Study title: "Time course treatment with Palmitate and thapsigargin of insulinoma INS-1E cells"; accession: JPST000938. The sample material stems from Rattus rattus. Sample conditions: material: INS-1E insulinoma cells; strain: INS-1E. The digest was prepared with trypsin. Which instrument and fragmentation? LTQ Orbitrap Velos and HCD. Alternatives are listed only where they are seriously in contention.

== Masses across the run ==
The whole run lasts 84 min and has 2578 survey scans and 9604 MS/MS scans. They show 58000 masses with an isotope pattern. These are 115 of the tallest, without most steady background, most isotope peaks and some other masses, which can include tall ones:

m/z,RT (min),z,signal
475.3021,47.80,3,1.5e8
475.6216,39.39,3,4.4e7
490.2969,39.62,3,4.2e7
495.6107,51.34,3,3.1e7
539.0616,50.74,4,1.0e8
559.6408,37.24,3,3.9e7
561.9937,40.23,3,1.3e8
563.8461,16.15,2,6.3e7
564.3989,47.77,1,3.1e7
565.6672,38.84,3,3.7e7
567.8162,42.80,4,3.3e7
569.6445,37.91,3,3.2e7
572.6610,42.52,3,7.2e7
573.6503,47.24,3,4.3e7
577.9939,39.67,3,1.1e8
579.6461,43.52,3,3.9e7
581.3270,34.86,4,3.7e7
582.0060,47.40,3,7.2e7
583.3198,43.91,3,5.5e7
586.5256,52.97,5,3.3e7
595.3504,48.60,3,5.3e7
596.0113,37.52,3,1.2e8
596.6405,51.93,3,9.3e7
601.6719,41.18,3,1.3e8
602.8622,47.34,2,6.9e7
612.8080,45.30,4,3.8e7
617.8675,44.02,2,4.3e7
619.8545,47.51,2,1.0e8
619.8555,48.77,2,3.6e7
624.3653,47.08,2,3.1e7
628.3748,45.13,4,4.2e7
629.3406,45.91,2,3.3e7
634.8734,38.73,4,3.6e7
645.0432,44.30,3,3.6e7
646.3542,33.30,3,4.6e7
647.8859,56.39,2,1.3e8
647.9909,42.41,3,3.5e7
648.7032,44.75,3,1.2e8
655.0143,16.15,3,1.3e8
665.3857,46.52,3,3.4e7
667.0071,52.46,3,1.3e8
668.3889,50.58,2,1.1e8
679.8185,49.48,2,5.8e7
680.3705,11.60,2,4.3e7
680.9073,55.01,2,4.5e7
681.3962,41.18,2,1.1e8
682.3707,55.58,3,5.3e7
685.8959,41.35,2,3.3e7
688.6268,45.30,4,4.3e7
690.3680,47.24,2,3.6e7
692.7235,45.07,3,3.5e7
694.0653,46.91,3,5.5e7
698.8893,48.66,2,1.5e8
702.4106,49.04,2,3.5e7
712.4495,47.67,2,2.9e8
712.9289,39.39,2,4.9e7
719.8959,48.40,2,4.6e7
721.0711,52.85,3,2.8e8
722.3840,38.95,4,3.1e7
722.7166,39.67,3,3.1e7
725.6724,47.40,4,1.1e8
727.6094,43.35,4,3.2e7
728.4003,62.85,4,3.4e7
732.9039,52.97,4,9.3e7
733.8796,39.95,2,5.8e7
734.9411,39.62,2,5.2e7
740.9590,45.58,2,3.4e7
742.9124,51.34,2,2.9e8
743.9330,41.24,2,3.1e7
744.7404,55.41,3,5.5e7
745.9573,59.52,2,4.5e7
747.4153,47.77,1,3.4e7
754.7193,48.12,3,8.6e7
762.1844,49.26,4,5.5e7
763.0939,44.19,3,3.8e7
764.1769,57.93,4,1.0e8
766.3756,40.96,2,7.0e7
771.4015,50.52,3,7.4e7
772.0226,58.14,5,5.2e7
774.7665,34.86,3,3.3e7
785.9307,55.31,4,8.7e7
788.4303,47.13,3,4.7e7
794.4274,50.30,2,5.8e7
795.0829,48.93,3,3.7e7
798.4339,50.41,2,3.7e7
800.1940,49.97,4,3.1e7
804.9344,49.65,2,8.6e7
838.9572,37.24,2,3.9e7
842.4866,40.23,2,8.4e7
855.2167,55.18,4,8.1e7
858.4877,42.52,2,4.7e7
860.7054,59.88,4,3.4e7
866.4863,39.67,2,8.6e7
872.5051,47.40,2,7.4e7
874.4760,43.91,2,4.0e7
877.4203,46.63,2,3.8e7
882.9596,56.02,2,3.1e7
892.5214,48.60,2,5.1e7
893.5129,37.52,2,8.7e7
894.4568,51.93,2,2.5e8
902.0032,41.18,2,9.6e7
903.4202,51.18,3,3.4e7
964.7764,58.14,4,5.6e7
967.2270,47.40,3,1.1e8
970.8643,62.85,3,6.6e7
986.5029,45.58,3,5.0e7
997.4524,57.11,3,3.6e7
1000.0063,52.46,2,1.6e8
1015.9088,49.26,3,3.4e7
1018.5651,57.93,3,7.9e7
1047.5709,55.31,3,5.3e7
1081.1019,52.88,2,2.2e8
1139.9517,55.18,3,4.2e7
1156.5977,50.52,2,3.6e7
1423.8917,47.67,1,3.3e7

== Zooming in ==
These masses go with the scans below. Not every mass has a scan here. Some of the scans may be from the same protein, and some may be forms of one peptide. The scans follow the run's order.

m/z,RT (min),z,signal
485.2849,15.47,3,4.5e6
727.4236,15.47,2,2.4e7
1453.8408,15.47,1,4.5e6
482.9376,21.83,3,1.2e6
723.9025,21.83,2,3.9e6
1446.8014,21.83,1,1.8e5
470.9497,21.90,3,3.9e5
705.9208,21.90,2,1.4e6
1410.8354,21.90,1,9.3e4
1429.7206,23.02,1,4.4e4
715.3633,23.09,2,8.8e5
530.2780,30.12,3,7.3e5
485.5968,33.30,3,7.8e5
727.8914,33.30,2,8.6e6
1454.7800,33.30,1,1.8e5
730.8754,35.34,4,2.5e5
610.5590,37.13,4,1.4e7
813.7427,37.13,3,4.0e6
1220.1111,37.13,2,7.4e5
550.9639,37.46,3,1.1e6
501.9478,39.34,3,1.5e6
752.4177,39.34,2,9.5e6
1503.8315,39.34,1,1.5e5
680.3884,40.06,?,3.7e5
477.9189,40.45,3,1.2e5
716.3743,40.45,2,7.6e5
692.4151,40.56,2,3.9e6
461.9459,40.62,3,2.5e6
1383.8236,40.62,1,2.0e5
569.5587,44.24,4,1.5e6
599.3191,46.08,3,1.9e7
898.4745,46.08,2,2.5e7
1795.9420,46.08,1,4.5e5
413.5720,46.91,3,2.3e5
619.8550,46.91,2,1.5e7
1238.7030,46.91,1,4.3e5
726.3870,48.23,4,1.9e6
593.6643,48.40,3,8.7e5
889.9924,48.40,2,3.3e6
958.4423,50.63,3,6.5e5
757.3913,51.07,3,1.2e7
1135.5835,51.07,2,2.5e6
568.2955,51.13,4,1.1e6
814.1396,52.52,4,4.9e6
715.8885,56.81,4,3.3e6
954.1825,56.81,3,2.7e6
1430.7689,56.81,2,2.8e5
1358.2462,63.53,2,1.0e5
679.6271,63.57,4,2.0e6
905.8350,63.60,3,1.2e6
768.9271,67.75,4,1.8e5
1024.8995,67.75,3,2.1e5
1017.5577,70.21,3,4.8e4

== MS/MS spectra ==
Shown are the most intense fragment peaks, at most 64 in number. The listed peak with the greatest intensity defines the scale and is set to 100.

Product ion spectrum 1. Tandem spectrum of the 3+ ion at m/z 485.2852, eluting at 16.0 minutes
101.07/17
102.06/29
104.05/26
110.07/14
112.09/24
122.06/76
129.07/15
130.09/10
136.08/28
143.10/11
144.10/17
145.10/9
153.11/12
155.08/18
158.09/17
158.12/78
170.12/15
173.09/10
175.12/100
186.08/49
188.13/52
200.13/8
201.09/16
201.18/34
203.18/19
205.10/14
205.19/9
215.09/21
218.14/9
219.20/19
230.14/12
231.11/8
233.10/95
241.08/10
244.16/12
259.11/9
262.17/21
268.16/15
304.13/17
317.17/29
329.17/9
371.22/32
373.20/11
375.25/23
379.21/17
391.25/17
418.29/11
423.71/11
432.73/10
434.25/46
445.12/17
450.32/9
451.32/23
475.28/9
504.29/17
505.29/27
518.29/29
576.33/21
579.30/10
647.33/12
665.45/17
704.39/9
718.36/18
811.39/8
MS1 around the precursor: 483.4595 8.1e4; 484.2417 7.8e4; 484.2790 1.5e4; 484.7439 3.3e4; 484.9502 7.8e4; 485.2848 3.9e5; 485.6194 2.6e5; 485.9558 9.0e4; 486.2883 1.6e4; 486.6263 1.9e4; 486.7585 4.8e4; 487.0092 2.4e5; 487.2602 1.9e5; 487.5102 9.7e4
First choice: [iTRAQ8plex]-EAAQEAVK[iTRAQ8plex] (85%); or other (15%)
Explained peaks: {"451.32": "y1 +K[iTRAQ8plex]", "434.25": "b1 +[iTRAQ8plex]-E", "505.29": "b2 +A", "576.33": "b3 +A", "704.39": "b4 +Q", "101.07": "immonium Q", "102.06": "immonium E"}

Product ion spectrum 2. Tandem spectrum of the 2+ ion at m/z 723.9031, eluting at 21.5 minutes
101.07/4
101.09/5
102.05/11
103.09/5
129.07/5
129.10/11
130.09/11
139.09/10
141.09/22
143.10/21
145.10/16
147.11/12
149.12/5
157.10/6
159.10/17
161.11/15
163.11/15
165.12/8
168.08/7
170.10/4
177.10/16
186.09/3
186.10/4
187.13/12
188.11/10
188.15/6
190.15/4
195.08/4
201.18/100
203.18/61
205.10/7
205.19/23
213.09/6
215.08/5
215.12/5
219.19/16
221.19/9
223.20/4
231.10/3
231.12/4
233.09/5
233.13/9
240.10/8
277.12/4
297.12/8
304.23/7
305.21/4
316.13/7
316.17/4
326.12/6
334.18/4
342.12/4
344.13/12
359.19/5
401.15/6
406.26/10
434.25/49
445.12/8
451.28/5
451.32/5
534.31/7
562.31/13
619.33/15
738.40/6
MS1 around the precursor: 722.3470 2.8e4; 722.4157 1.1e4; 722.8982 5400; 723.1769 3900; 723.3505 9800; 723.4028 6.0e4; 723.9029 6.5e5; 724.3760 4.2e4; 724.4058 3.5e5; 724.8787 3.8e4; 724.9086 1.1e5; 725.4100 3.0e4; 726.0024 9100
First choice: [iTRAQ8plex]-EQGFETK[iTRAQ8plex] (90%)
Explained peaks: {"451.32": "y1 +K[iTRAQ8plex]", "434.25": "b1 +[iTRAQ8plex]-E", "562.31": "b2 +Q", "619.33": "b3 +G", "406.26": "a1", "534.31": "a2", "101.07": "immonium Q", "102.05": "immonium E", "305.21": "intact tag"}

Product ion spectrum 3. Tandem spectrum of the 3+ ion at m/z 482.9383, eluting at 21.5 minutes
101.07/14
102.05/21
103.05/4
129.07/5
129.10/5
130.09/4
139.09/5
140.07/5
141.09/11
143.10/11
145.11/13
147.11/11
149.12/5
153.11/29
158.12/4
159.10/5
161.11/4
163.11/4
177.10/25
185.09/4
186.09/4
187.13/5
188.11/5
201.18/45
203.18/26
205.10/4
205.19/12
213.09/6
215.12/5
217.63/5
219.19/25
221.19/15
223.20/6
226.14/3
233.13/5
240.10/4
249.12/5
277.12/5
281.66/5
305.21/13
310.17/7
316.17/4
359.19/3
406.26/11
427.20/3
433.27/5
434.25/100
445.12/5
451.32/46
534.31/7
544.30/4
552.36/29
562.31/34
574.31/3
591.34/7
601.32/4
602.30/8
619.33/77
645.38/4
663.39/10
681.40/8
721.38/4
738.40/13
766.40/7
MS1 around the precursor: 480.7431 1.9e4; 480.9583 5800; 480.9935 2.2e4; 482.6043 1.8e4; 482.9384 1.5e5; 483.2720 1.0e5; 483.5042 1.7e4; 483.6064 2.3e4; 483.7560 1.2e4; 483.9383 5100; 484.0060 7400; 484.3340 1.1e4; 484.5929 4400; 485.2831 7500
The same neutral mass as scan 2, in a different charge state and at about the same time. The peaks in common include that scan's b1, b2, b3 and y1.
First choice: [iTRAQ8plex]-EQGFETK[iTRAQ8plex] (99%)
Explained peaks: {"451.32": "y1 +K[iTRAQ8plex]", "552.36": "y2 +T", "681.40": "y3 +E", "434.25": "b1 +[iTRAQ8plex]-E", "562.31": "b2 +Q", "619.33": "b3 +G", "766.40": "b4 +F", "663.39": "y3-H2O", "544.30": "b2-H2O", "601.32": "b3-H2O", "602.30": "b3-NH3", "406.26": "a1", "591.34": "a3", "738.40": "a4", "177.10": "internal GF-CO", "186.09": "internal QG", "205.10": "internal GF", "249.12": "internal FE-CO", "277.12": "internal FE", "101.07": "immonium Q", "102.05": "immonium E", "305.21": "intact tag"}

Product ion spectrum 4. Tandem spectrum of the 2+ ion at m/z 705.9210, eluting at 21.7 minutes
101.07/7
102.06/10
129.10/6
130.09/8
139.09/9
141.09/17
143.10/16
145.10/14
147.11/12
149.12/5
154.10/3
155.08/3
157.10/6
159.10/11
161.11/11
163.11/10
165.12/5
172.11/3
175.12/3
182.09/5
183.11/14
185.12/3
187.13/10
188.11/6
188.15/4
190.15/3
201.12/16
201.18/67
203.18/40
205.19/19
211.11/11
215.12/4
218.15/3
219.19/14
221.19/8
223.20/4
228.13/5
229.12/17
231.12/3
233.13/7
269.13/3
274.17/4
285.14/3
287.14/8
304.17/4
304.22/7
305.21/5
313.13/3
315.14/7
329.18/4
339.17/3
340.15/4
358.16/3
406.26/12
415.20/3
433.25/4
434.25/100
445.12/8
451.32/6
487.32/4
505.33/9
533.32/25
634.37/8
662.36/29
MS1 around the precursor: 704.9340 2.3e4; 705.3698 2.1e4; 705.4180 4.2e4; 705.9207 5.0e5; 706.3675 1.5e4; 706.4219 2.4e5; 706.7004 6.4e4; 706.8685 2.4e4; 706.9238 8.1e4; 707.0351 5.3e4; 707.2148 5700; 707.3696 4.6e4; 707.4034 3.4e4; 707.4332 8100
First choice: [iTRAQ8plex]-EVEVQAK[iTRAQ8plex] (95%)
Explained peaks: {"451.32": "y1 +K[iTRAQ8plex]", "434.25": "b1 +[iTRAQ8plex]-E", "533.32": "b2 +V", "662.36": "b3 +E", "406.26": "a1", "505.33": "a2", "634.37": "a3", "101.07": "immonium Q", "102.06": "immonium E", "305.21": "intact tag"}

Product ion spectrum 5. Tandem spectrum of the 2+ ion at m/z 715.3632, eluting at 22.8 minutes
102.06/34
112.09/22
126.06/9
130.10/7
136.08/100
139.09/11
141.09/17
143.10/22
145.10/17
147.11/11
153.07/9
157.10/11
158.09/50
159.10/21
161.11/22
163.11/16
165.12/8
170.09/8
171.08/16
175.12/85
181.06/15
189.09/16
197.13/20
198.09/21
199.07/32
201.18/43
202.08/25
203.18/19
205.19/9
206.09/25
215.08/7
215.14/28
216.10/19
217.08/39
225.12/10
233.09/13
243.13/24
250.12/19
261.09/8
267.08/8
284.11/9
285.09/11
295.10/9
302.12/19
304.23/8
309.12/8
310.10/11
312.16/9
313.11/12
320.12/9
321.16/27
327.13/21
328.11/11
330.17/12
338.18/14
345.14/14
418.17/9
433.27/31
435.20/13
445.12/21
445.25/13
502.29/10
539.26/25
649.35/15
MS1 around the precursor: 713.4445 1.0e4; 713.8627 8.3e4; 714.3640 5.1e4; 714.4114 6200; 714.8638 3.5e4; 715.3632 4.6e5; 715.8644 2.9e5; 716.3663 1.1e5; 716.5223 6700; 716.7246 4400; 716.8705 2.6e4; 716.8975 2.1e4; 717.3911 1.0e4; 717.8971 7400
First choice: [iTRAQ8plex]-QSELESNYR (99%)
Explained peaks: {"175.12": "y1 +R", "338.18": "y2 +Y", "539.26": "y4 +SN", "433.27": "b1 +[iTRAQ8plex]-Q", "649.35": "b3 +SE", "158.09": "y1-NH3", "321.16": "y2-NH3", "435.20": "y3-NH3", "502.29": "b2-H2O", "312.16": "internal SEL-H2O", "330.17": "internal SEL", "102.06": "immonium E", "112.09": "immonium R-NH3", "136.08": "immonium Y"}

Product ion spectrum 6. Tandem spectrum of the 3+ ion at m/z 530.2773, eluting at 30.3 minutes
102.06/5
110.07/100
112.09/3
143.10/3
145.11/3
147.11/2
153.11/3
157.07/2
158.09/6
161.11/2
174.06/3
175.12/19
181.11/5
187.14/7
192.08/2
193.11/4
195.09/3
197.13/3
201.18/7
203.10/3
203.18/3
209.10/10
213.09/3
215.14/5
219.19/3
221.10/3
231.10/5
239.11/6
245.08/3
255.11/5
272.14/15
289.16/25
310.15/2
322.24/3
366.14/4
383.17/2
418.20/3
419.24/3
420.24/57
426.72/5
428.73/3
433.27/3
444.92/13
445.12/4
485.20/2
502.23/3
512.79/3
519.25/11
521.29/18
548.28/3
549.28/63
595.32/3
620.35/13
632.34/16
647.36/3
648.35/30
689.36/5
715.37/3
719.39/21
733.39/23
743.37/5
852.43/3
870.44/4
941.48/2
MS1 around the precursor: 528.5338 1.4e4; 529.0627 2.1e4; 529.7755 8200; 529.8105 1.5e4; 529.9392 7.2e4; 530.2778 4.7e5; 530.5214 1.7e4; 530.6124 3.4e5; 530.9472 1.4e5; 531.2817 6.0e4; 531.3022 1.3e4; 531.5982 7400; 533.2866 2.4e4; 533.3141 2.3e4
First choice: [iTRAQ8plex]-DEVAHTLTENR (99%)
Explained peaks: {"175.12": "y1 +R", "289.16": "y2 +N", "418.20": "y3 +E", "519.25": "y4 +T", "632.34": "y5 +L", "733.39": "y6 +T", "870.44": "y7 +H", "941.48": "y8 +A", "420.24": "b1 +[iTRAQ8plex]-D", "549.28": "b2 +E", "648.35": "b3 +V", "719.39": "b4 +A", "428.73": "b5++ +H", "158.09": "y1-NH3", "272.14": "y2-NH3", "502.23": "y4-NH3", "715.37": "y6-H2O", "852.43": "y7-H2O", "426.72": "y7-H2O++", "521.29": "a2", "620.35": "a3", "181.11": "internal AH-CO", "187.14": "internal TL-CO", "197.13": "internal TL-H2O", "203.10": "internal TE-CO", "209.10": "internal AH", "213.09": "internal TE-H2O", "215.14": "internal TL", "221.10": "internal HT-H2O", "231.10": "internal TE", "239.11": "internal HT", "310.15": "internal AHT", "102.06": "immonium E", "110.07": "immonium H", "112.09": "immonium R-NH3"}

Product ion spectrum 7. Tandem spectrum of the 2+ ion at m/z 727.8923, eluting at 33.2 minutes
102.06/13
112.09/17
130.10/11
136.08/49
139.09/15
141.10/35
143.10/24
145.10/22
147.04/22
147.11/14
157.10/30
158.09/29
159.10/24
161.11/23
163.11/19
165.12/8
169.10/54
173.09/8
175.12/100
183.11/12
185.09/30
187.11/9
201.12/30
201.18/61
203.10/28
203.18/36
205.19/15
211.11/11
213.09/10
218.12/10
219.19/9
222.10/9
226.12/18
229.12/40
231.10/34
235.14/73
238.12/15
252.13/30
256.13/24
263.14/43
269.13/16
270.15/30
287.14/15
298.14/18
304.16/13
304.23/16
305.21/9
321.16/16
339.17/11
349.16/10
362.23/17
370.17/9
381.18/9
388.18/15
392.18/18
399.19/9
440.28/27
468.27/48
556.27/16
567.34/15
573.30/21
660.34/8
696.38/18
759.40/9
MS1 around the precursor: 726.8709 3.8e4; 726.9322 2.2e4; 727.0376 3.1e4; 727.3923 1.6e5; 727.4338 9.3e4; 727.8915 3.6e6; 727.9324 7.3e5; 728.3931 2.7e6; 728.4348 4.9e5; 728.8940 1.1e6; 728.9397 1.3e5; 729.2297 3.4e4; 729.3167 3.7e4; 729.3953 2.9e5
First choice: [iTRAQ8plex]-YVEVSPATER (99%)
Explained peaks: {"175.12": "y1 +R", "304.16": "y2 +E", "573.30": "y5 +PAT", "660.34": "y6 +S", "759.40": "y7 +V", "468.27": "b1 +[iTRAQ8plex]-Y", "567.34": "b2 +V", "696.38": "b3 +E", "158.09": "y1-NH3", "287.14": "y2-NH3", "388.18": "y3-NH3", "556.27": "y5-NH3", "440.28": "a1", "238.12": "internal SPA-H2O", "252.13": "internal PAT-H2O", "256.13": "internal SPA", "270.15": "internal PAT", "399.19": "internal PATE", "102.06": "immonium E", "112.09": "immonium R-NH3", "136.08": "immonium Y", "305.21": "intact tag"}

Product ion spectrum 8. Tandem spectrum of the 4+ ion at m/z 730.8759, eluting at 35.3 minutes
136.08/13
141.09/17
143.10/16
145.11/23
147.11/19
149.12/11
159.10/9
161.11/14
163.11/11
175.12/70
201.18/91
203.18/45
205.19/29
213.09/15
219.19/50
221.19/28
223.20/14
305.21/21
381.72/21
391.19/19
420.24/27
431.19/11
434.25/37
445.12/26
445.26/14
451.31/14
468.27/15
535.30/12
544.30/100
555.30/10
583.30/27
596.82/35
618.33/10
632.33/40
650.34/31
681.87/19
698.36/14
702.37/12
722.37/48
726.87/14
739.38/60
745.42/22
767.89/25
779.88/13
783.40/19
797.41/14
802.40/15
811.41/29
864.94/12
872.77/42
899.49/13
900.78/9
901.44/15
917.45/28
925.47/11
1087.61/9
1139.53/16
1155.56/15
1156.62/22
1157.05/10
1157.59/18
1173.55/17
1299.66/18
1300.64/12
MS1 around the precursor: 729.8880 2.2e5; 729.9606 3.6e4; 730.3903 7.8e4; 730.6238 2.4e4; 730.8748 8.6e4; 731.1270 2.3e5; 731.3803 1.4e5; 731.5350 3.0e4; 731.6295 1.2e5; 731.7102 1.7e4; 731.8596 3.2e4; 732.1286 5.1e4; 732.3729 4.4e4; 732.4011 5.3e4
First choice: [iTRAQ8plex]-ETARPGFEAVDGSPDTYK[iTRAQ8plex]SER (99%)
Explained peaks: {"175.12": "y1 +R", "391.19": "y3 +SE", "1087.61": "y6 +TYK[iTRAQ8plex]", "544.30": "y6++", "650.34": "y8++ +PD", "722.37": "y10++ +GS", "779.88": "y11++ +D", "864.94": "y13++ +AV", "434.25": "b1 +[iTRAQ8plex]-E", "535.30": "b2 +T", "381.72": "b4++ +AR", "596.82": "b8++", "632.33": "b9++ +A", "681.87": "b10++ +V", "739.38": "b11++ +D", "767.89": "b12++ +G", "811.41": "b13++ +S", "917.45": "b15++ +PD", "745.42": "b4-NH3", "899.49": "b6-NH3", "802.40": "b13-H2O++", "213.09": "internal PD", "431.19": "internal PGFE", "136.08": "immonium Y", "305.21": "intact tag"}

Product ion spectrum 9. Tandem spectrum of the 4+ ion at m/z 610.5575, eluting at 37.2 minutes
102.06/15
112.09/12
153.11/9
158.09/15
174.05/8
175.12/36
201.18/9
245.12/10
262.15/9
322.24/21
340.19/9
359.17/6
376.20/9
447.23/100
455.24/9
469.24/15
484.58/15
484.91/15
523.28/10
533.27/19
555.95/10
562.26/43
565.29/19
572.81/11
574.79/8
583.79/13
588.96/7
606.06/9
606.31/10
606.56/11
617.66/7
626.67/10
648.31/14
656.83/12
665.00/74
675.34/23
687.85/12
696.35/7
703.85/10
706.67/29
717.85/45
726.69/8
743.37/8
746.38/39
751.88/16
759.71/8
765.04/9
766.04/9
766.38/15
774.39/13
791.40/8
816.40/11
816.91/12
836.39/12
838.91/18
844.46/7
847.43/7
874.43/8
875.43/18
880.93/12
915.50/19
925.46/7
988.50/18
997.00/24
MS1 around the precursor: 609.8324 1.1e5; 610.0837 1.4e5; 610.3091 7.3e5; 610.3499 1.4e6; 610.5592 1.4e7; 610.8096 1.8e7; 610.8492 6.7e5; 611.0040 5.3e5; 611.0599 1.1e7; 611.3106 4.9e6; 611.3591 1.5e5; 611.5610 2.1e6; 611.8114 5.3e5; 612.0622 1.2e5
First choice: [iTRAQ8plex]-W[Dioxidation]REEQTERLEALDANSR (90%)
Explained peaks: {"175.12": "y1 +R", "262.15": "y2 +S", "376.20": "y3 +N", "447.23": "y4 +A", "562.26": "y5 +D", "675.34": "y6 +L", "746.38": "y7 +A", "875.43": "y8 +E", "988.50": "y9 +L", "572.81": "y10++ +R", "687.85": "y12++ +TE", "751.88": "y13++ +Q", "816.40": "y14++ +E", "880.93": "y15++ +E", "523.28": "b1 +[iTRAQ8plex]-W[Dioxidation]", "340.19": "b2++ +R", "469.24": "b4++ +EE", "533.27": "b5++ +Q", "583.79": "b6++ +T", "648.31": "b7++ +E", "484.58": "b8+++ +R", "847.43": "b10++ +LE", "565.29": "b10+++", "588.96": "b11+++ +A", "626.67": "b12+++ +L", "997.00": "b13++ +D", "665.00": "b13+++", "726.69": "b15+++ +AN", "158.09": "y1-NH3", "245.12": "y2-NH3", "359.17": "y3-NH3", "743.37": "y13-NH3++", "791.40": "b3-NH3", "574.79": "b6-H2O++", "717.85": "b8-NH3++", "774.39": "b9-NH3++", "838.91": "b10-NH3++", "874.43": "b11-NH3++", "606.06": "parent-H2O++++", "606.31": "parent-NH3++++", "102.06": "immonium E", "112.09": "immonium R-NH3", "484.91": "b8+++ iso1", "606.56": "parent-NH3++++ iso1", "816.91": "y14++ iso1"}

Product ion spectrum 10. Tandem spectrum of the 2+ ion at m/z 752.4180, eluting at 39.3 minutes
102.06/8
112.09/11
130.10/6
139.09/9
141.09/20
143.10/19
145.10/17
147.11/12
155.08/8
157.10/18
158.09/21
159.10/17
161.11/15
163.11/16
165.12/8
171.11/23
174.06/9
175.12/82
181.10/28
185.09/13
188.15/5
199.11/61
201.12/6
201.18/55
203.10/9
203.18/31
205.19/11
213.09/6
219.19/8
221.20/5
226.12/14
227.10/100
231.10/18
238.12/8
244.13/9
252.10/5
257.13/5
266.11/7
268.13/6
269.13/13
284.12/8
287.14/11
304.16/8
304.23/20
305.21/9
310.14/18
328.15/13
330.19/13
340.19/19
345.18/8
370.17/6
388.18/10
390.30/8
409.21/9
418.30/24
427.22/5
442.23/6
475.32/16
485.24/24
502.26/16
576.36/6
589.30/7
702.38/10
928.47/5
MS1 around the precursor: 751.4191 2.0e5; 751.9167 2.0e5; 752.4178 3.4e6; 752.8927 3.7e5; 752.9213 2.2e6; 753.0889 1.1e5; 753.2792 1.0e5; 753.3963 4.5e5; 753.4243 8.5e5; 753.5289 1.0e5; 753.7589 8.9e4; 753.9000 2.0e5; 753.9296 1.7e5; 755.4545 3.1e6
First choice: [iTRAQ8plex]-LGTPELSPTER (99%)
Explained peaks: {"175.12": "y1 +R", "304.16": "y2 +E", "502.26": "y4 +PT", "589.30": "y5 +S", "702.38": "y6 +L", "928.47": "y8 +PE", "418.30": "b1 +[iTRAQ8plex]-L", "475.32": "b2 +G", "576.36": "b3 +T", "158.09": "y1-NH3", "287.14": "y2-NH3", "388.18": "y3-NH3", "485.24": "y4-NH3", "390.30": "a1", "310.14": "internal TPE-H2O", "328.15": "internal TPE", "340.19": "internal PEL", "427.22": "internal PELS", "102.06": "immonium E", "112.09": "immonium R-NH3", "305.21": "intact tag"}

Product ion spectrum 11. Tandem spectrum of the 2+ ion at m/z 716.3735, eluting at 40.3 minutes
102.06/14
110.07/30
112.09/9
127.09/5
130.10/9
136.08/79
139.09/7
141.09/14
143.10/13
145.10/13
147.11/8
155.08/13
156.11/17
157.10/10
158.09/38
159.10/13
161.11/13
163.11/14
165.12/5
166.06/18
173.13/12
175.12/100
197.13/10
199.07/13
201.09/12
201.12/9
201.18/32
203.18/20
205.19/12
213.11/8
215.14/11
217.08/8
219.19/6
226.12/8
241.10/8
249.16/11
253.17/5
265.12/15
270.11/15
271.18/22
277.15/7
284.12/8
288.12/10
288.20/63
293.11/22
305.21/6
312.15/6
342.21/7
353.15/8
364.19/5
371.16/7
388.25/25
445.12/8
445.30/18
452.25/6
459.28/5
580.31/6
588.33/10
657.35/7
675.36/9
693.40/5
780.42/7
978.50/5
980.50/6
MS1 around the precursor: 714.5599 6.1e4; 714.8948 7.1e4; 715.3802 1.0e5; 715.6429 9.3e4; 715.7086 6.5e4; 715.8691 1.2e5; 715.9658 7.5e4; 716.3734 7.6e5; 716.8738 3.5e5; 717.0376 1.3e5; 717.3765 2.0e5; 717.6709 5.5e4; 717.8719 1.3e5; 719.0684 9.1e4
First choice: [iTRAQ8plex]-M[Oxidation]AESLYEIR (99%)
Explained peaks: {"175.12": "y1 +R", "288.20": "y2 +I", "580.31": "y4 +YE", "693.40": "y5 +L", "780.42": "y6 +S", "980.50": "y8 +AE", "452.25": "b1 +[iTRAQ8plex]-M[Oxidation]", "158.09": "y1-NH3", "271.18": "y2-NH3", "459.28": "b2-CH4SO", "588.33": "b3-CH4SO", "675.36": "b4-CH4SO", "270.11": "internal AES-H2O", "288.12": "internal AES", "364.19": "internal SLY", "102.06": "immonium E", "112.09": "immonium R-NH3", "136.08": "immonium Y", "305.21": "intact tag"}

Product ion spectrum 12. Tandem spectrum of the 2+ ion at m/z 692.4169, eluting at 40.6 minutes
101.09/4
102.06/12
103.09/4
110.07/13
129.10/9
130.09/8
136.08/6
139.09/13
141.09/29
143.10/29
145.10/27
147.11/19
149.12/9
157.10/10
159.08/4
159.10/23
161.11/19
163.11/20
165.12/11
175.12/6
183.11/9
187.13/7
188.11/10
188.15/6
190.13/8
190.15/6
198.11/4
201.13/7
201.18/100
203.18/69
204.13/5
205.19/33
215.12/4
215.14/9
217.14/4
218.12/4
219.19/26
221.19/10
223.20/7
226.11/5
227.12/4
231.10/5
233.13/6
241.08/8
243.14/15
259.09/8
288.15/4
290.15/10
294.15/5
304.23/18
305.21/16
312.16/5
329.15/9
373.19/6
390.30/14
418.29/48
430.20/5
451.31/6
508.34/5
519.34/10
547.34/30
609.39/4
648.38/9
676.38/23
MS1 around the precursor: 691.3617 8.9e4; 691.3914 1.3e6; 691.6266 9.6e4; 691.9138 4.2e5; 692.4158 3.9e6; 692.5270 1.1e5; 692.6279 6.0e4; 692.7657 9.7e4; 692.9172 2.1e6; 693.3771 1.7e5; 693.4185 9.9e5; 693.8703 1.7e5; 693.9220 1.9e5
First choice: [iTRAQ8plex]-LEEVTGK[iTRAQ8plex] (98%)
Explained peaks: {"508.34": "y2 +GK[iTRAQ8plex]", "609.39": "y3 +T", "418.29": "b1 +[iTRAQ8plex]-L", "547.34": "b2 +E", "676.38": "b3 +E", "390.30": "a1", "519.34": "a2", "648.38": "a3", "102.06": "immonium E", "305.21": "intact tag"}

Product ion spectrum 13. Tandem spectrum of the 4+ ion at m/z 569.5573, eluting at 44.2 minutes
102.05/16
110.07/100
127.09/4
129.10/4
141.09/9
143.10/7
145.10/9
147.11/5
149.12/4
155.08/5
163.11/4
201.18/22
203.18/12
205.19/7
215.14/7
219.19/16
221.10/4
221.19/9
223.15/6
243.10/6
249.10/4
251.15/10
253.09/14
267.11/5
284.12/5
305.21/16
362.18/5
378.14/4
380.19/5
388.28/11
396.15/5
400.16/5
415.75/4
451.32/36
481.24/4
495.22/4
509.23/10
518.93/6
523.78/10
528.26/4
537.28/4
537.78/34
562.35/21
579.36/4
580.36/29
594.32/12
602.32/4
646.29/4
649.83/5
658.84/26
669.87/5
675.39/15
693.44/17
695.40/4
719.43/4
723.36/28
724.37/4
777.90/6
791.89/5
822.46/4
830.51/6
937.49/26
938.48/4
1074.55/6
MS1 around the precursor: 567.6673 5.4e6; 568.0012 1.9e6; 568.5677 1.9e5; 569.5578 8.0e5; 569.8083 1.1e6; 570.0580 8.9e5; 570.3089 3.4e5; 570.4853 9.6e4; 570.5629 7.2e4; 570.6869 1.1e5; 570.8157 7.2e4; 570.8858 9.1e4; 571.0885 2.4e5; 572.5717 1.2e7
First choice: [Acetyl]-AEK[iTRAQ8plex]FDHLEEHLEK[iTRAQ8plex] (99%)
Explained peaks: {"451.32": "y1 +K[iTRAQ8plex]", "580.36": "y2 +E", "693.44": "y3 +L", "830.51": "y4 +H", "415.75": "y4++", "669.87": "y8++", "243.10": "b2 +[Acetyl]-AE", "675.39": "b3 +K[iTRAQ8plex]", "822.46": "b4 +F", "937.49": "b5 +D", "1074.55": "b6 +H", "537.78": "b6++", "594.32": "b7++ +L", "658.84": "b8++ +E", "723.36": "b9++ +E", "791.89": "b10++ +H", "528.26": "b10+++", "562.35": "y2-H2O", "649.83": "b8-H2O++", "223.15": "internal HL-CO", "249.10": "internal EH-H2O", "251.15": "internal HL", "253.09": "internal DH", "267.11": "internal EH", "362.18": "internal HLE-H2O", "378.14": "internal EEH-H2O", "380.19": "internal HLE", "396.15": "internal EEH", "400.16": "internal FDH", "495.22": "internal DHLE", "509.23": "internal HLEE", "695.40": "internal K[iTRAQ8plex]FD", "102.05": "immonium E", "110.07": "immonium H", "305.21": "intact tag", "938.48": "b5 iso1"}

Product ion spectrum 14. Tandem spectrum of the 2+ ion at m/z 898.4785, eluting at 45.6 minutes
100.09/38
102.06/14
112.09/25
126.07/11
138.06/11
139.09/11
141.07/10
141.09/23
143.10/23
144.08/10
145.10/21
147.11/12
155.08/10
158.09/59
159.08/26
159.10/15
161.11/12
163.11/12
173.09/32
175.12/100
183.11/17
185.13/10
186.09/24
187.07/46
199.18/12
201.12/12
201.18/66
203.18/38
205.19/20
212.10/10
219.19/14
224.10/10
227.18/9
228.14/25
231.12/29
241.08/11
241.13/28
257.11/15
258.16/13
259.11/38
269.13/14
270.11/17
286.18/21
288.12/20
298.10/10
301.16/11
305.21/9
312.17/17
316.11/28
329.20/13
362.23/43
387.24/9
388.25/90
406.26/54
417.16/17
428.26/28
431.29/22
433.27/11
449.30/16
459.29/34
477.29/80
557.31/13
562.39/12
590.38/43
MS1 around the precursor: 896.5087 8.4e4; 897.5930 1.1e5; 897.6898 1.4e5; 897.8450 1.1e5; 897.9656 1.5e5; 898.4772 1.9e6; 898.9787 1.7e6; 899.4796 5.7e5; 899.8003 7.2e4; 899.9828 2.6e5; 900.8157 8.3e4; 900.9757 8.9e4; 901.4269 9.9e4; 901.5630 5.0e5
First choice: [iTRAQ8plex]-TALINATGEEVAM[Oxidation]R (90%)
Explained peaks: {"175.12": "y1 +R", "406.26": "b1 +[iTRAQ8plex]-T", "477.29": "b2 +A", "590.38": "b3 +L", "158.09": "y1-NH3", "258.16": "y2-CH4SO", "329.20": "y3-CH4SO", "428.26": "y4-CH4SO", "557.31": "y5-CH4SO", "459.29": "b2-H2O", "449.30": "a2", "562.39": "a3", "270.11": "internal TGE-H2O", "288.12": "internal TGE", "298.10": "internal GEE-H2O", "316.11": "internal GEE", "417.16": "internal TGEE", "102.06": "immonium E", "112.09": "immonium R-NH3", "305.21": "intact tag"}

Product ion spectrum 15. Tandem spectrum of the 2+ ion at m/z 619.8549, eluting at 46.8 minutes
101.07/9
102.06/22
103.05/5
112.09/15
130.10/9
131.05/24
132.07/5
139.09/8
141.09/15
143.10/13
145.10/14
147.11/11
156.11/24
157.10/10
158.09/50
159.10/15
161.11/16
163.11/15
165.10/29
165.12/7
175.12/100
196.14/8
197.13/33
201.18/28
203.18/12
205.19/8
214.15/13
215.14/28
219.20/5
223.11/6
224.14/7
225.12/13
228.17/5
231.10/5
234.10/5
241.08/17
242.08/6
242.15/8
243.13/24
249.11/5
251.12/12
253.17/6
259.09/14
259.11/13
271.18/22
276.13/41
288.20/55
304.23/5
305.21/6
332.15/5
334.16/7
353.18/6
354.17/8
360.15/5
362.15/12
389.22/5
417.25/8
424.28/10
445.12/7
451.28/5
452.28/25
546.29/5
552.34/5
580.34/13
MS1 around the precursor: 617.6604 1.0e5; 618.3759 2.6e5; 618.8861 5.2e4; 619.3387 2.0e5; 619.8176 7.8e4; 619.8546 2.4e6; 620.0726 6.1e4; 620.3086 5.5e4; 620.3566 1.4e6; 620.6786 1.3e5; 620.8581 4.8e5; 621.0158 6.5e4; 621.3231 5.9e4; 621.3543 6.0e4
First choice: [iTRAQ8plex]-FQLEELR (95%)
Explained peaks: {"175.12": "y1 +R", "288.20": "y2 +L", "417.25": "y3 +E", "546.29": "y4 +E", "452.28": "b1 +[iTRAQ8plex]-F", "580.34": "b2 +Q", "158.09": "y1-NH3", "271.18": "y2-NH3", "424.28": "a1", "552.34": "a2", "101.07": "immonium Q", "102.06": "immonium E", "112.09": "immonium R-NH3", "305.21": "intact tag"}

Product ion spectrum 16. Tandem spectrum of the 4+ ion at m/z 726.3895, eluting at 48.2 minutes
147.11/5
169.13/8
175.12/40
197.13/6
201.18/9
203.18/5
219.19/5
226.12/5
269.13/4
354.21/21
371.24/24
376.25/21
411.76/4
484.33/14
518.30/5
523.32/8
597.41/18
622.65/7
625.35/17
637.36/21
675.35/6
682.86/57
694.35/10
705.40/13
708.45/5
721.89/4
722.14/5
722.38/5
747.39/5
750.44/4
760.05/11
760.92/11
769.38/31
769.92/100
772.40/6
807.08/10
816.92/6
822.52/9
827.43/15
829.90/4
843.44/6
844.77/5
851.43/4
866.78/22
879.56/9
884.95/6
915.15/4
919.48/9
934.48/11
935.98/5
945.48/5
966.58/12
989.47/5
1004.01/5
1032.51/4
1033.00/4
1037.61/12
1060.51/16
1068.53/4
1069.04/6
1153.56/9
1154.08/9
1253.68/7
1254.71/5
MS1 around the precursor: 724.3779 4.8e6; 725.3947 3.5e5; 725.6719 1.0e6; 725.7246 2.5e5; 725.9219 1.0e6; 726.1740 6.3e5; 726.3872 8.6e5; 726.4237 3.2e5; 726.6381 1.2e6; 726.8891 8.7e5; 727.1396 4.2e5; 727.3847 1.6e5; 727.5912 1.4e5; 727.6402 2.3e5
First choice: [iTRAQ8plex]-AFNIERVDDERSEASGPQLLPVR (99%)
Explained peaks: {"175.12": "y1 +R", "371.24": "y3 +PV", "484.33": "y4 +L", "597.41": "y5 +L", "822.52": "y7 +PQ", "411.76": "y7++", "966.58": "y9 +SG", "1037.61": "y10 +A", "1253.68": "y12 +SE", "705.40": "y13++ +R", "769.92": "y14++ +E", "827.43": "y15++ +D", "884.95": "y16++ +D", "934.48": "y17++ +V", "376.25": "b1 +[iTRAQ8plex]-A", "523.32": "b2 +F", "637.36": "b3 +N", "750.44": "b4 +I", "518.30": "b6++ +ER", "625.35": "b8++ +VD", "682.86": "b9++ +D", "747.39": "b10++ +E", "622.65": "b13+++ +RSE", "694.35": "b16+++ +ASG", "1153.56": "b18++ +PQ", "769.38": "b18+++", "807.08": "b19+++ +L", "844.77": "b20+++ +L", "354.21": "y3-NH3", "708.45": "y6-NH3", "760.92": "y14-H2O++", "1068.53": "y19-NH3++", "816.92": "b11-NH3++", "1032.51": "b16-NH3++", "721.89": "parent-H2O++++", "722.14": "parent-NH3++++", "169.13": "internal PV-CO", "197.13": "internal PV", "226.12": "internal PQ", "722.38": "parent-NH3++++ iso1", "1033.00": "b16-NH3++ iso1", "1069.04": "y19-NH3++ iso1", "1154.08": "b18++ iso1"}

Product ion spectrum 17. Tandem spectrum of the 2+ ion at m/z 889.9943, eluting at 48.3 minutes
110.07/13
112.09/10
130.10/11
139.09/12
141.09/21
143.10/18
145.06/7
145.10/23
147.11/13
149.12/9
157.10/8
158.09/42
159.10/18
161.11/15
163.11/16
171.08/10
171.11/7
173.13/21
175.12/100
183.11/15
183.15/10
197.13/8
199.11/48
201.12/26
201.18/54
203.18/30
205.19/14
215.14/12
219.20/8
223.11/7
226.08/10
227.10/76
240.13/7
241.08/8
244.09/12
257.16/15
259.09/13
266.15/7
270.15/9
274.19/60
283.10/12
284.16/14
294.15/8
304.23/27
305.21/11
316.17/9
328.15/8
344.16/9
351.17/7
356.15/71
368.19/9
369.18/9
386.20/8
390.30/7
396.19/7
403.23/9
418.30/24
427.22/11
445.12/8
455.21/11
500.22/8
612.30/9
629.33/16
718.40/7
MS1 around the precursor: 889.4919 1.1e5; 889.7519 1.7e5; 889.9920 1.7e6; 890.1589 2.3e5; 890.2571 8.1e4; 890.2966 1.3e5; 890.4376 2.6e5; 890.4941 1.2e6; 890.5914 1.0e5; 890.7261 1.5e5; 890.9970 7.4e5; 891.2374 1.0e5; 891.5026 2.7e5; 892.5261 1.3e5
First choice: [iTRAQ8plex]-LGSSSLTSIPEEVR (90%)
Explained peaks: {"175.12": "y1 +R", "274.19": "y2 +V", "403.23": "y3 +E", "629.33": "y5 +PE", "418.30": "b1 +[iTRAQ8plex]-L", "158.09": "y1-NH3", "257.16": "y2-NH3", "386.20": "y3-NH3", "612.30": "y5-NH3", "718.40": "b5-H2O", "390.30": "a1", "356.15": "internal PEE", "427.22": "internal SIPE", "455.21": "internal PEEV", "112.09": "immonium R-NH3", "305.21": "intact tag"}

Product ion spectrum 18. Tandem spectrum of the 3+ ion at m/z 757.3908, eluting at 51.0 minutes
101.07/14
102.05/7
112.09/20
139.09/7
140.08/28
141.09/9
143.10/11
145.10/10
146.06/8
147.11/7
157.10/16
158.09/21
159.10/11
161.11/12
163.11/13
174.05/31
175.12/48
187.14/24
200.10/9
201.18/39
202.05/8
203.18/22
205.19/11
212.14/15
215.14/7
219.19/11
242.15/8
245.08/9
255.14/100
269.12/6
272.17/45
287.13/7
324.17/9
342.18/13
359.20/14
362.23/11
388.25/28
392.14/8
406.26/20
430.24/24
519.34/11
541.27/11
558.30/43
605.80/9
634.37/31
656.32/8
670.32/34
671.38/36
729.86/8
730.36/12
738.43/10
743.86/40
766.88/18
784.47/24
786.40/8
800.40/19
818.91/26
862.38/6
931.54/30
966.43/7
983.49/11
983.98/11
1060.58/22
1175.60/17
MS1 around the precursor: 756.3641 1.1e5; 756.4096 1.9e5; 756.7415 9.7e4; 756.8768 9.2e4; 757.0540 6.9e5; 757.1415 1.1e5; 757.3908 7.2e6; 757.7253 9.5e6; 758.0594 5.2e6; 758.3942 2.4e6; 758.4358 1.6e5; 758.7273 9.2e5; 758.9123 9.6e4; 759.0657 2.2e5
First choice: [iTRAQ8plex]-TLDSW[Dioxidation]RDEFLIQASPR (85%); or other (15%)
Explained peaks: {"175.12": "y1 +R", "272.17": "y2 +P", "359.20": "y3 +S", "430.24": "y4 +A", "558.30": "y5 +Q", "671.38": "y6 +I", "784.47": "y7 +L", "931.54": "y8 +F", "1060.58": "y9 +E", "1175.60": "y10 +D", "818.91": "y13++ +SW[Dioxidation]R", "406.26": "b1 +[iTRAQ8plex]-T", "519.34": "b2 +L", "634.37": "b3 +D", "605.80": "b7++", "670.32": "b8++ +E", "743.86": "b9++ +F", "800.40": "b10++ +L", "158.09": "y1-NH3", "255.14": "y2-NH3", "342.18": "y3-NH3", "541.27": "y5-NH3", "766.88": "y12-NH3++", "200.10": "internal QA", "242.15": "internal IQ", "245.08": "internal DE", "269.12": "internal QAS-H2O", "287.13": "internal QAS", "392.14": "internal DEF", "101.07": "immonium Q", "102.05": "immonium E", "112.09": "immonium R-NH3"}

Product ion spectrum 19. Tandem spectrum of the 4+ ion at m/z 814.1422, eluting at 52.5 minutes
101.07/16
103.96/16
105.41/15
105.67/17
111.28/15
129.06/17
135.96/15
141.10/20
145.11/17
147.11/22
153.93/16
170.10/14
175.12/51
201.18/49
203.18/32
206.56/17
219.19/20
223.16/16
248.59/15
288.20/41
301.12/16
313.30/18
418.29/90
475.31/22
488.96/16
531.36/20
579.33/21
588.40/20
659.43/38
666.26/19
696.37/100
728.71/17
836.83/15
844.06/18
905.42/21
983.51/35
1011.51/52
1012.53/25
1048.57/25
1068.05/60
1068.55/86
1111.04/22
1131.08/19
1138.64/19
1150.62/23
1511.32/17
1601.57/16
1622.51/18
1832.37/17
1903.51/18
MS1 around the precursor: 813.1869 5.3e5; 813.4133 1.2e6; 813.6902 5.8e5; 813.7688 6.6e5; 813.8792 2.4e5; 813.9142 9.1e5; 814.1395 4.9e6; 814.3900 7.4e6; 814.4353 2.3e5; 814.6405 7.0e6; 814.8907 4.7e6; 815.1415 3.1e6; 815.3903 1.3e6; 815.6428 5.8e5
First choice: unknown

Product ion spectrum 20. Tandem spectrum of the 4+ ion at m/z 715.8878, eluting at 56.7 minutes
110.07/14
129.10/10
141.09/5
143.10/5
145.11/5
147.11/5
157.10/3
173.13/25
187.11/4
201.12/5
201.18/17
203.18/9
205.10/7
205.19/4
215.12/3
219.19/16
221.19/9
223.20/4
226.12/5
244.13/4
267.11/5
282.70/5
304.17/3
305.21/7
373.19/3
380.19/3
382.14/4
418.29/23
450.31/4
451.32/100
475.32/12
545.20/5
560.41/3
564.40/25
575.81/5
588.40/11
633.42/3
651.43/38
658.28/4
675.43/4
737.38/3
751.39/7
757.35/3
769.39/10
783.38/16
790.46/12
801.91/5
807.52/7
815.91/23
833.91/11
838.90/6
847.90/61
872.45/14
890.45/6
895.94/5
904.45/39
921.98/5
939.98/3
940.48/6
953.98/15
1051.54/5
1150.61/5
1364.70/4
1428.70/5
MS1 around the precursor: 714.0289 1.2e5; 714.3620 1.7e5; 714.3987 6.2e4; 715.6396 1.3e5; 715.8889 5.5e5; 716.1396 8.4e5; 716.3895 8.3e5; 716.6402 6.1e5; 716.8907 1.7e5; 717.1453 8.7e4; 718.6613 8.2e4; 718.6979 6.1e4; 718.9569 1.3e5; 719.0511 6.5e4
First choice: [iTRAQ8plex]-LGLSDM[Oxidation]NVYDHELVFGVSLK[iTRAQ8plex] (99%)
Explained peaks: {"451.32": "y1 +K[iTRAQ8plex]", "564.40": "y2 +L", "282.70": "y2++", "651.43": "y3 +S", "807.52": "y5 +GV", "418.29": "b1 +[iTRAQ8plex]-L", "475.32": "b2 +G", "588.40": "b3 +L", "675.43": "b4 +S", "790.46": "b5 +D", "1051.54": "b7 +M[Oxidation]N", "1150.61": "b8 +V", "1428.70": "b10 +YD", "783.38": "b11++ +H", "847.90": "b12++ +E", "904.45": "b13++ +L", "953.98": "b14++ +V", "633.42": "y3-H2O", "1364.70": "b10-CH4SO", "838.90": "b12-H2O++", "895.94": "b13-NH3++", "560.41": "a3", "129.10": "internal GV-CO", "157.10": "internal GV", "173.13": "internal LS-CO", "187.11": "internal VS", "201.12": "internal LS", "205.10": "internal FG", "226.12": "internal GVS-H2O", "244.13": "internal GVS", "267.11": "internal HE", "304.17": "internal VFG", "380.19": "internal HEL", "382.14": "internal DHE", "545.20": "internal YDHE", "110.07": "immonium H", "305.21": "intact tag"}

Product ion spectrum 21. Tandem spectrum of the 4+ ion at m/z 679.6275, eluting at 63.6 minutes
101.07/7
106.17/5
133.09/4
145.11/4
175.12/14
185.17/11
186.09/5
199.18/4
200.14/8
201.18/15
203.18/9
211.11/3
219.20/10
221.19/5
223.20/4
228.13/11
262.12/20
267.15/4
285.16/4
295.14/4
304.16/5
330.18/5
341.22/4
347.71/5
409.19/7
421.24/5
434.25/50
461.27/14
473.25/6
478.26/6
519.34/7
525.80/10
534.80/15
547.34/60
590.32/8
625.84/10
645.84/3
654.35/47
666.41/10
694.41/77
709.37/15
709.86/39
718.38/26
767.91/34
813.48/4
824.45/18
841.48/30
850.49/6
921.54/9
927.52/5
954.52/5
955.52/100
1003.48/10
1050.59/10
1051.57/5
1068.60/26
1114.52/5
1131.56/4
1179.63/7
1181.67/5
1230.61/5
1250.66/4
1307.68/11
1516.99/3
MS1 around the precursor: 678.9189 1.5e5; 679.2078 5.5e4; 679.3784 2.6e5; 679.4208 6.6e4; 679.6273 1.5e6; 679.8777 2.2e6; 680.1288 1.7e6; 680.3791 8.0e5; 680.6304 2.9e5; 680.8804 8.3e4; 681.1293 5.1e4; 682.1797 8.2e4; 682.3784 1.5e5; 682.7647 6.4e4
First choice: [iTRAQ8plex]-EIFFNILVQGAEEANK[iTRAQ8plex]ER (99%)
Explained peaks: {"175.12": "y1 +R", "304.16": "y2 +E", "921.54": "y5 +ANK[iTRAQ8plex]", "461.27": "y5++", "1050.59": "y6 +E", "525.80": "y6++", "1179.63": "y7 +E", "590.32": "y7++", "1250.66": "y8 +A", "625.84": "y8++", "1307.68": "y9 +G", "654.35": "y9++", "718.38": "y10++ +Q", "767.91": "y11++ +V", "824.45": "y12++ +L", "434.25": "b1 +[iTRAQ8plex]-E", "547.34": "b2 +I", "694.41": "b3 +F", "841.48": "b4 +F", "955.52": "b5 +N", "1068.60": "b6 +I", "645.84": "y9-NH3++", "709.37": "y10-H2O++", "709.86": "y10-NH3++", "1051.57": "b6-NH3", "519.34": "a2", "666.41": "a3", "813.48": "a4", "927.52": "a5", "186.09": "internal QG", "200.14": "internal NI-CO", "228.13": "internal NI", "262.12": "internal FN", "267.15": "internal FF-CO", "285.16": "internal VQG", "295.14": "internal FF", "341.22": "internal NIL", "409.19": "internal FFN", "101.07": "immonium Q"}

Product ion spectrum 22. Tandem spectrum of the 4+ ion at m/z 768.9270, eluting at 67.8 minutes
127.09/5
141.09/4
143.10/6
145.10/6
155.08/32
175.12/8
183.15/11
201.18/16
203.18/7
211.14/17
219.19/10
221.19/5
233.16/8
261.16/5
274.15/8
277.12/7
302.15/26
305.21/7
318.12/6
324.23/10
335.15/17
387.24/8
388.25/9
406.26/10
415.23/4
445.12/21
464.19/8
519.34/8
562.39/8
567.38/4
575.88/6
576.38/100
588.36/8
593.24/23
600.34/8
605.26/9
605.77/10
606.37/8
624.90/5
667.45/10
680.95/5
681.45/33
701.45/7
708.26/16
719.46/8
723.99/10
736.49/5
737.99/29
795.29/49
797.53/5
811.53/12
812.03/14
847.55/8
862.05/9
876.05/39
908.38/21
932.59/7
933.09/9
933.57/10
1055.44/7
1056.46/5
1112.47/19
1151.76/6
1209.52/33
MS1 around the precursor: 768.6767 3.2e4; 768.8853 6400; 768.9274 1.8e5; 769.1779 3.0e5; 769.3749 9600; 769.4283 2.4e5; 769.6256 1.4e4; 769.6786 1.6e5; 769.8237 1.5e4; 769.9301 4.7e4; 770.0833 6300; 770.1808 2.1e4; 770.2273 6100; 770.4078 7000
First choice: [iTRAQ8plex]-TLSLK[iTRAQ8plex]PLLFEIPGFLSDEEC[Carbamidomethyl]R (99%)
Explained peaks: {"175.12": "y1 +R", "335.15": "y2 +C[Carbamidomethyl]", "464.19": "y3 +E", "593.24": "y4 +E", "708.26": "y5 +D", "795.29": "y6 +S", "908.38": "y7 +L", "1055.44": "y8 +F", "1112.47": "y9 +G", "1209.52": "y10 +P", "605.26": "y10++", "406.26": "b1 +[iTRAQ8plex]-T", "519.34": "b2 +L", "606.37": "b3 +S", "719.46": "b4 +L", "1151.76": "b5 +K[iTRAQ8plex]", "576.38": "b5++", "624.90": "b6++ +P", "681.45": "b7++ +L", "737.99": "b8++ +L", "811.53": "b9++ +F", "876.05": "b10++ +E", "932.59": "b11++ +I", "318.12": "y2-NH3", "588.36": "b3-H2O", "701.45": "b4-H2O", "567.38": "b5-H2O++", "127.09": "internal PG-CO", "155.08": "internal PG", "183.15": "internal PL-CO", "211.14": "internal PL", "233.16": "internal LF-CO", "261.16": "internal LF", "277.12": "internal FE", "302.15": "internal PGF", "324.23": "internal PLL", "415.23": "internal IPGF", "600.34": "internal PLLFE", "305.21": "intact tag", "605.77": "y10++ iso1", "812.03": "b9++ iso1", "933.09": "b11++ iso1", "1056.46": "y8 iso1"}

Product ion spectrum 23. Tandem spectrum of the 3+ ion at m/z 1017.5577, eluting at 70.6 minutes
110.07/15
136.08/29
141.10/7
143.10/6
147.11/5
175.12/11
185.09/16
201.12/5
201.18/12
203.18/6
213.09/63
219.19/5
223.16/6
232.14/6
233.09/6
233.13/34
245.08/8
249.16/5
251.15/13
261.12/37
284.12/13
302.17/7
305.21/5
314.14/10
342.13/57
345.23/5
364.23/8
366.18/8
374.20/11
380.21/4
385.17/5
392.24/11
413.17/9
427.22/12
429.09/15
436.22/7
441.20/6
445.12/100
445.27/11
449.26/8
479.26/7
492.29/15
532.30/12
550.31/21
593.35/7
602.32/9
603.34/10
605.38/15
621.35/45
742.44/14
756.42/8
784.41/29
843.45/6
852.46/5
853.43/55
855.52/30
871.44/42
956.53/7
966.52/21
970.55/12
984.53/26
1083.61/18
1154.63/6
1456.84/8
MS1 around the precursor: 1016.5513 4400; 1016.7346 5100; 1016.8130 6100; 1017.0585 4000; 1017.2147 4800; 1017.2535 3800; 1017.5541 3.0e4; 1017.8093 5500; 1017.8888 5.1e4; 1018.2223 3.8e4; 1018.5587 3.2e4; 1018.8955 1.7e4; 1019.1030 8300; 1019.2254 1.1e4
First choice: [iTRAQ8plex]-SGTAYSLVAPDEVPYLLDLHLFLGR (99%)
Explained peaks: {"175.12": "y1 +R", "232.14": "y2 +G", "345.23": "y3 +L", "492.29": "y4 +F", "605.38": "y5 +L", "742.44": "y6 +H", "855.52": "y7 +L", "970.55": "y8 +D", "1456.84": "y12", "392.24": "b1 +[iTRAQ8plex]-S", "449.26": "b2 +G", "550.31": "b3 +T", "621.35": "b4 +A", "784.41": "b5 +Y", "871.44": "b6 +S", "984.53": "b7 +L", "1083.61": "b8 +V", "1154.63": "b9 +A", "532.30": "b3-H2O", "603.34": "b4-H2O", "853.43": "b6-H2O", "966.52": "b7-H2O", "593.35": "a4", "756.42": "a5", "843.45": "a6", "956.53": "a7", "185.09": "internal PD-CO", "201.12": "internal SL", "213.09": "internal PD", "223.16": "internal LH-CO", "233.13": "internal PY-CO", "245.08": "internal DE", "251.15": "internal LH", "261.12": "internal PY", "284.12": "internal APD", "342.13": "internal PDE", "364.23": "internal LHL", "366.18": "internal DLH", "374.20": "internal PYL", "413.17": "internal APDE", "441.20": "internal PDEV", "479.26": "internal LDLH", "602.32": "internal PYLLD", "110.07": "immonium H", "136.08": "immonium Y", "305.21": "intact tag"}

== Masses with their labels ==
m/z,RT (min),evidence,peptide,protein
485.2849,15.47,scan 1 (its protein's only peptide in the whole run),[iTRAQ8plex]-EAAQEAVK[iTRAQ8plex],Syncrip (rests on one peptide)
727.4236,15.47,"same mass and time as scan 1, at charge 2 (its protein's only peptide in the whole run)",[iTRAQ8plex]-EAAQEAVK[iTRAQ8plex],Syncrip (rests on one peptide)
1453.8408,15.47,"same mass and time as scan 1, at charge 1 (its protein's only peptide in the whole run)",[iTRAQ8plex]-EAAQEAVK[iTRAQ8plex],Syncrip (rests on one peptide)
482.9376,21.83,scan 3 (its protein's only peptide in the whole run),[iTRAQ8plex]-EQGFETK[iTRAQ8plex],Adk (rests on one peptide)
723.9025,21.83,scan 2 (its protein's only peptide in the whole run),[iTRAQ8plex]-EQGFETK[iTRAQ8plex],Adk (rests on one peptide)
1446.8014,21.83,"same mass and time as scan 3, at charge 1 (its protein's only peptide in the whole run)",[iTRAQ8plex]-EQGFETK[iTRAQ8plex],Adk (rests on one peptide)
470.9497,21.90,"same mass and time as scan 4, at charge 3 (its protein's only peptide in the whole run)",[iTRAQ8plex]-EVEVQAK[iTRAQ8plex],Ftsj3 (rests on one peptide)
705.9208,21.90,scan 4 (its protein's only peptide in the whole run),[iTRAQ8plex]-EVEVQAK[iTRAQ8plex],Ftsj3 (rests on one peptide)
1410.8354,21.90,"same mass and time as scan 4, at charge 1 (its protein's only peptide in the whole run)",[iTRAQ8plex]-EVEVQAK[iTRAQ8plex],Ftsj3 (rests on one peptide)
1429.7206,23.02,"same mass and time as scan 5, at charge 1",[iTRAQ8plex]-QSELESNYR,Os9
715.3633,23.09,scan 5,[iTRAQ8plex]-QSELESNYR,Os9
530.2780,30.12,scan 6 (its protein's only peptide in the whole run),[iTRAQ8plex]-DEVAHTLTENR,Akt1 (rests on one peptide)
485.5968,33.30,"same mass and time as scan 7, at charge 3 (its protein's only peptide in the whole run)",[iTRAQ8plex]-YVEVSPATER,Rbm12 (rests on one peptide)
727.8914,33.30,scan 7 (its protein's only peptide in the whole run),[iTRAQ8plex]-YVEVSPATER,Rbm12 (rests on one peptide)
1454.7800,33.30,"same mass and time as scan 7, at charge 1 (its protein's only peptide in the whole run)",[iTRAQ8plex]-YVEVSPATER,Rbm12 (rests on one peptide)
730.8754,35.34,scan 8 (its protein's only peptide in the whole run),[iTRAQ8plex]-ETARPGFEAVDGSPDTYK[iTRAQ8plex]SER,Gbf1 (rests on one peptide)
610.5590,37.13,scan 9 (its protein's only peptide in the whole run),[iTRAQ8plex]-W[Dioxidation]REEQTERLEALDANSR,Clta (rests on one peptide)
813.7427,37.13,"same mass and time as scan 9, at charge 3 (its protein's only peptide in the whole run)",[iTRAQ8plex]-W[Dioxidation]REEQTERLEALDANSR,Clta (rests on one peptide)
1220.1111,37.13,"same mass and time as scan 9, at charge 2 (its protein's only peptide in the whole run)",[iTRAQ8plex]-W[Dioxidation]REEQTERLEALDANSR,Clta (rests on one peptide)
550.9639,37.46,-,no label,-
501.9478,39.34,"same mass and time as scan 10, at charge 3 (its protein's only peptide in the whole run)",[iTRAQ8plex]-LGTPELSPTER,Acaca (rests on one peptide)
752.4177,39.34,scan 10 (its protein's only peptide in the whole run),[iTRAQ8plex]-LGTPELSPTER,Acaca (rests on one peptide)
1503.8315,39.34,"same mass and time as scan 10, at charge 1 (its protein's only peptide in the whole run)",[iTRAQ8plex]-LGTPELSPTER,Acaca (rests on one peptide)
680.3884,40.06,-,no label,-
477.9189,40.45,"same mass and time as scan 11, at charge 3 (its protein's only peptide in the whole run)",[iTRAQ8plex]-M[Oxidation]AESLYEIR,Tm9sf1 (rests on one peptide)
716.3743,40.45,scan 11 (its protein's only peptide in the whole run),[iTRAQ8plex]-M[Oxidation]AESLYEIR,Tm9sf1 (rests on one peptide)
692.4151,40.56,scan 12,[iTRAQ8plex]-LEEVTGK[iTRAQ8plex],Prpf6
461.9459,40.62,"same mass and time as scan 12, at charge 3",[iTRAQ8plex]-LEEVTGK[iTRAQ8plex],Prpf6
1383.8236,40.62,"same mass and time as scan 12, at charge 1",[iTRAQ8plex]-LEEVTGK[iTRAQ8plex],Prpf6
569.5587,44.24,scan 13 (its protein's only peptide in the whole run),[Acetyl]-AEK[iTRAQ8plex]FDHLEEHLEK[iTRAQ8plex],Med10 (rests on one peptide)
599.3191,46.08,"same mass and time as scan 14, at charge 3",[iTRAQ8plex]-TALINATGEEVAM[Oxidation]R,Lmna
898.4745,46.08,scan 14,[iTRAQ8plex]-TALINATGEEVAM[Oxidation]R,Lmna
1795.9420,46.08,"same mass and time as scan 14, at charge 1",[iTRAQ8plex]-TALINATGEEVAM[Oxidation]R,Lmna
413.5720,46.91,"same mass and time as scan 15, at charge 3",[iTRAQ8plex]-FQLEELR,Atxn2l
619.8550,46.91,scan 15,[iTRAQ8plex]-FQLEELR,Atxn2l
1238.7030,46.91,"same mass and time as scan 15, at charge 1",[iTRAQ8plex]-FQLEELR,Atxn2l
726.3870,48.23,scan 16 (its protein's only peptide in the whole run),[iTRAQ8plex]-AFNIERVDDERSEASGPQLLPVR,Nadk2 (rests on one peptide)
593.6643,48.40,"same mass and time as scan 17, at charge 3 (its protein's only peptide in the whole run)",[iTRAQ8plex]-LGSSSLTSIPEEVR,Scyl2 (rests on one peptide)
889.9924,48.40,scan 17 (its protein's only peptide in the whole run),[iTRAQ8plex]-LGSSSLTSIPEEVR,Scyl2 (rests on one peptide)
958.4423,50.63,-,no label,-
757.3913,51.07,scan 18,[iTRAQ8plex]-TLDSW[Dioxidation]RDEFLIQASPR,Rab7a
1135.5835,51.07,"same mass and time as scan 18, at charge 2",[iTRAQ8plex]-TLDSW[Dioxidation]RDEFLIQASPR,Rab7a
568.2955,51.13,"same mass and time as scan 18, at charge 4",[iTRAQ8plex]-TLDSW[Dioxidation]RDEFLIQASPR,Rab7a
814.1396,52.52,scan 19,no label,-
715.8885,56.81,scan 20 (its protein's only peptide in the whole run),[iTRAQ8plex]-LGLSDM[Oxidation]NVYDHELVFGVSLK[iTRAQ8plex],Blmh (rests on one peptide)
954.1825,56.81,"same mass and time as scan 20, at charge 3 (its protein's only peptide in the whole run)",[iTRAQ8plex]-LGLSDM[Oxidation]NVYDHELVFGVSLK[iTRAQ8plex],Blmh (rests on one peptide)
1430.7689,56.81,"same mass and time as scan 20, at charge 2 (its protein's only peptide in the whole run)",[iTRAQ8plex]-LGLSDM[Oxidation]NVYDHELVFGVSLK[iTRAQ8plex],Blmh (rests on one peptide)
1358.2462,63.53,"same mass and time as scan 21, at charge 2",[iTRAQ8plex]-EIFFNILVQGAEEANK[iTRAQ8plex]ER,Os9
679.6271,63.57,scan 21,[iTRAQ8plex]-EIFFNILVQGAEEANK[iTRAQ8plex]ER,Os9
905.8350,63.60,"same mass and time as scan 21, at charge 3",[iTRAQ8plex]-EIFFNILVQGAEEANK[iTRAQ8plex]ER,Os9
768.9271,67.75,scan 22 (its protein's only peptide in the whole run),[iTRAQ8plex]-TLSLK[iTRAQ8plex]PLLFEIPGFLSDEEC[Carbamidomethyl]R,P4htm (rests on one peptide)
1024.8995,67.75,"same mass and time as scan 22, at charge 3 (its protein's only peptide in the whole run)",[iTRAQ8plex]-TLSLK[iTRAQ8plex]PLLFEIPGFLSDEEC[Carbamidomethyl]R,P4htm (rests on one peptide)
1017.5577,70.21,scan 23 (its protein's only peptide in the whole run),[iTRAQ8plex]-SGTAYSLVAPDEVPYLLDLHLFLGR,Ddx54 (rests on one peptide)

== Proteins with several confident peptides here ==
- Scans 5 and 21: 2 peptides of Protein OS-9 (Os9, Q5RKH6, Rattus norvegicus). These scans cover residues 619-636 and 639-647 of its 666 residues.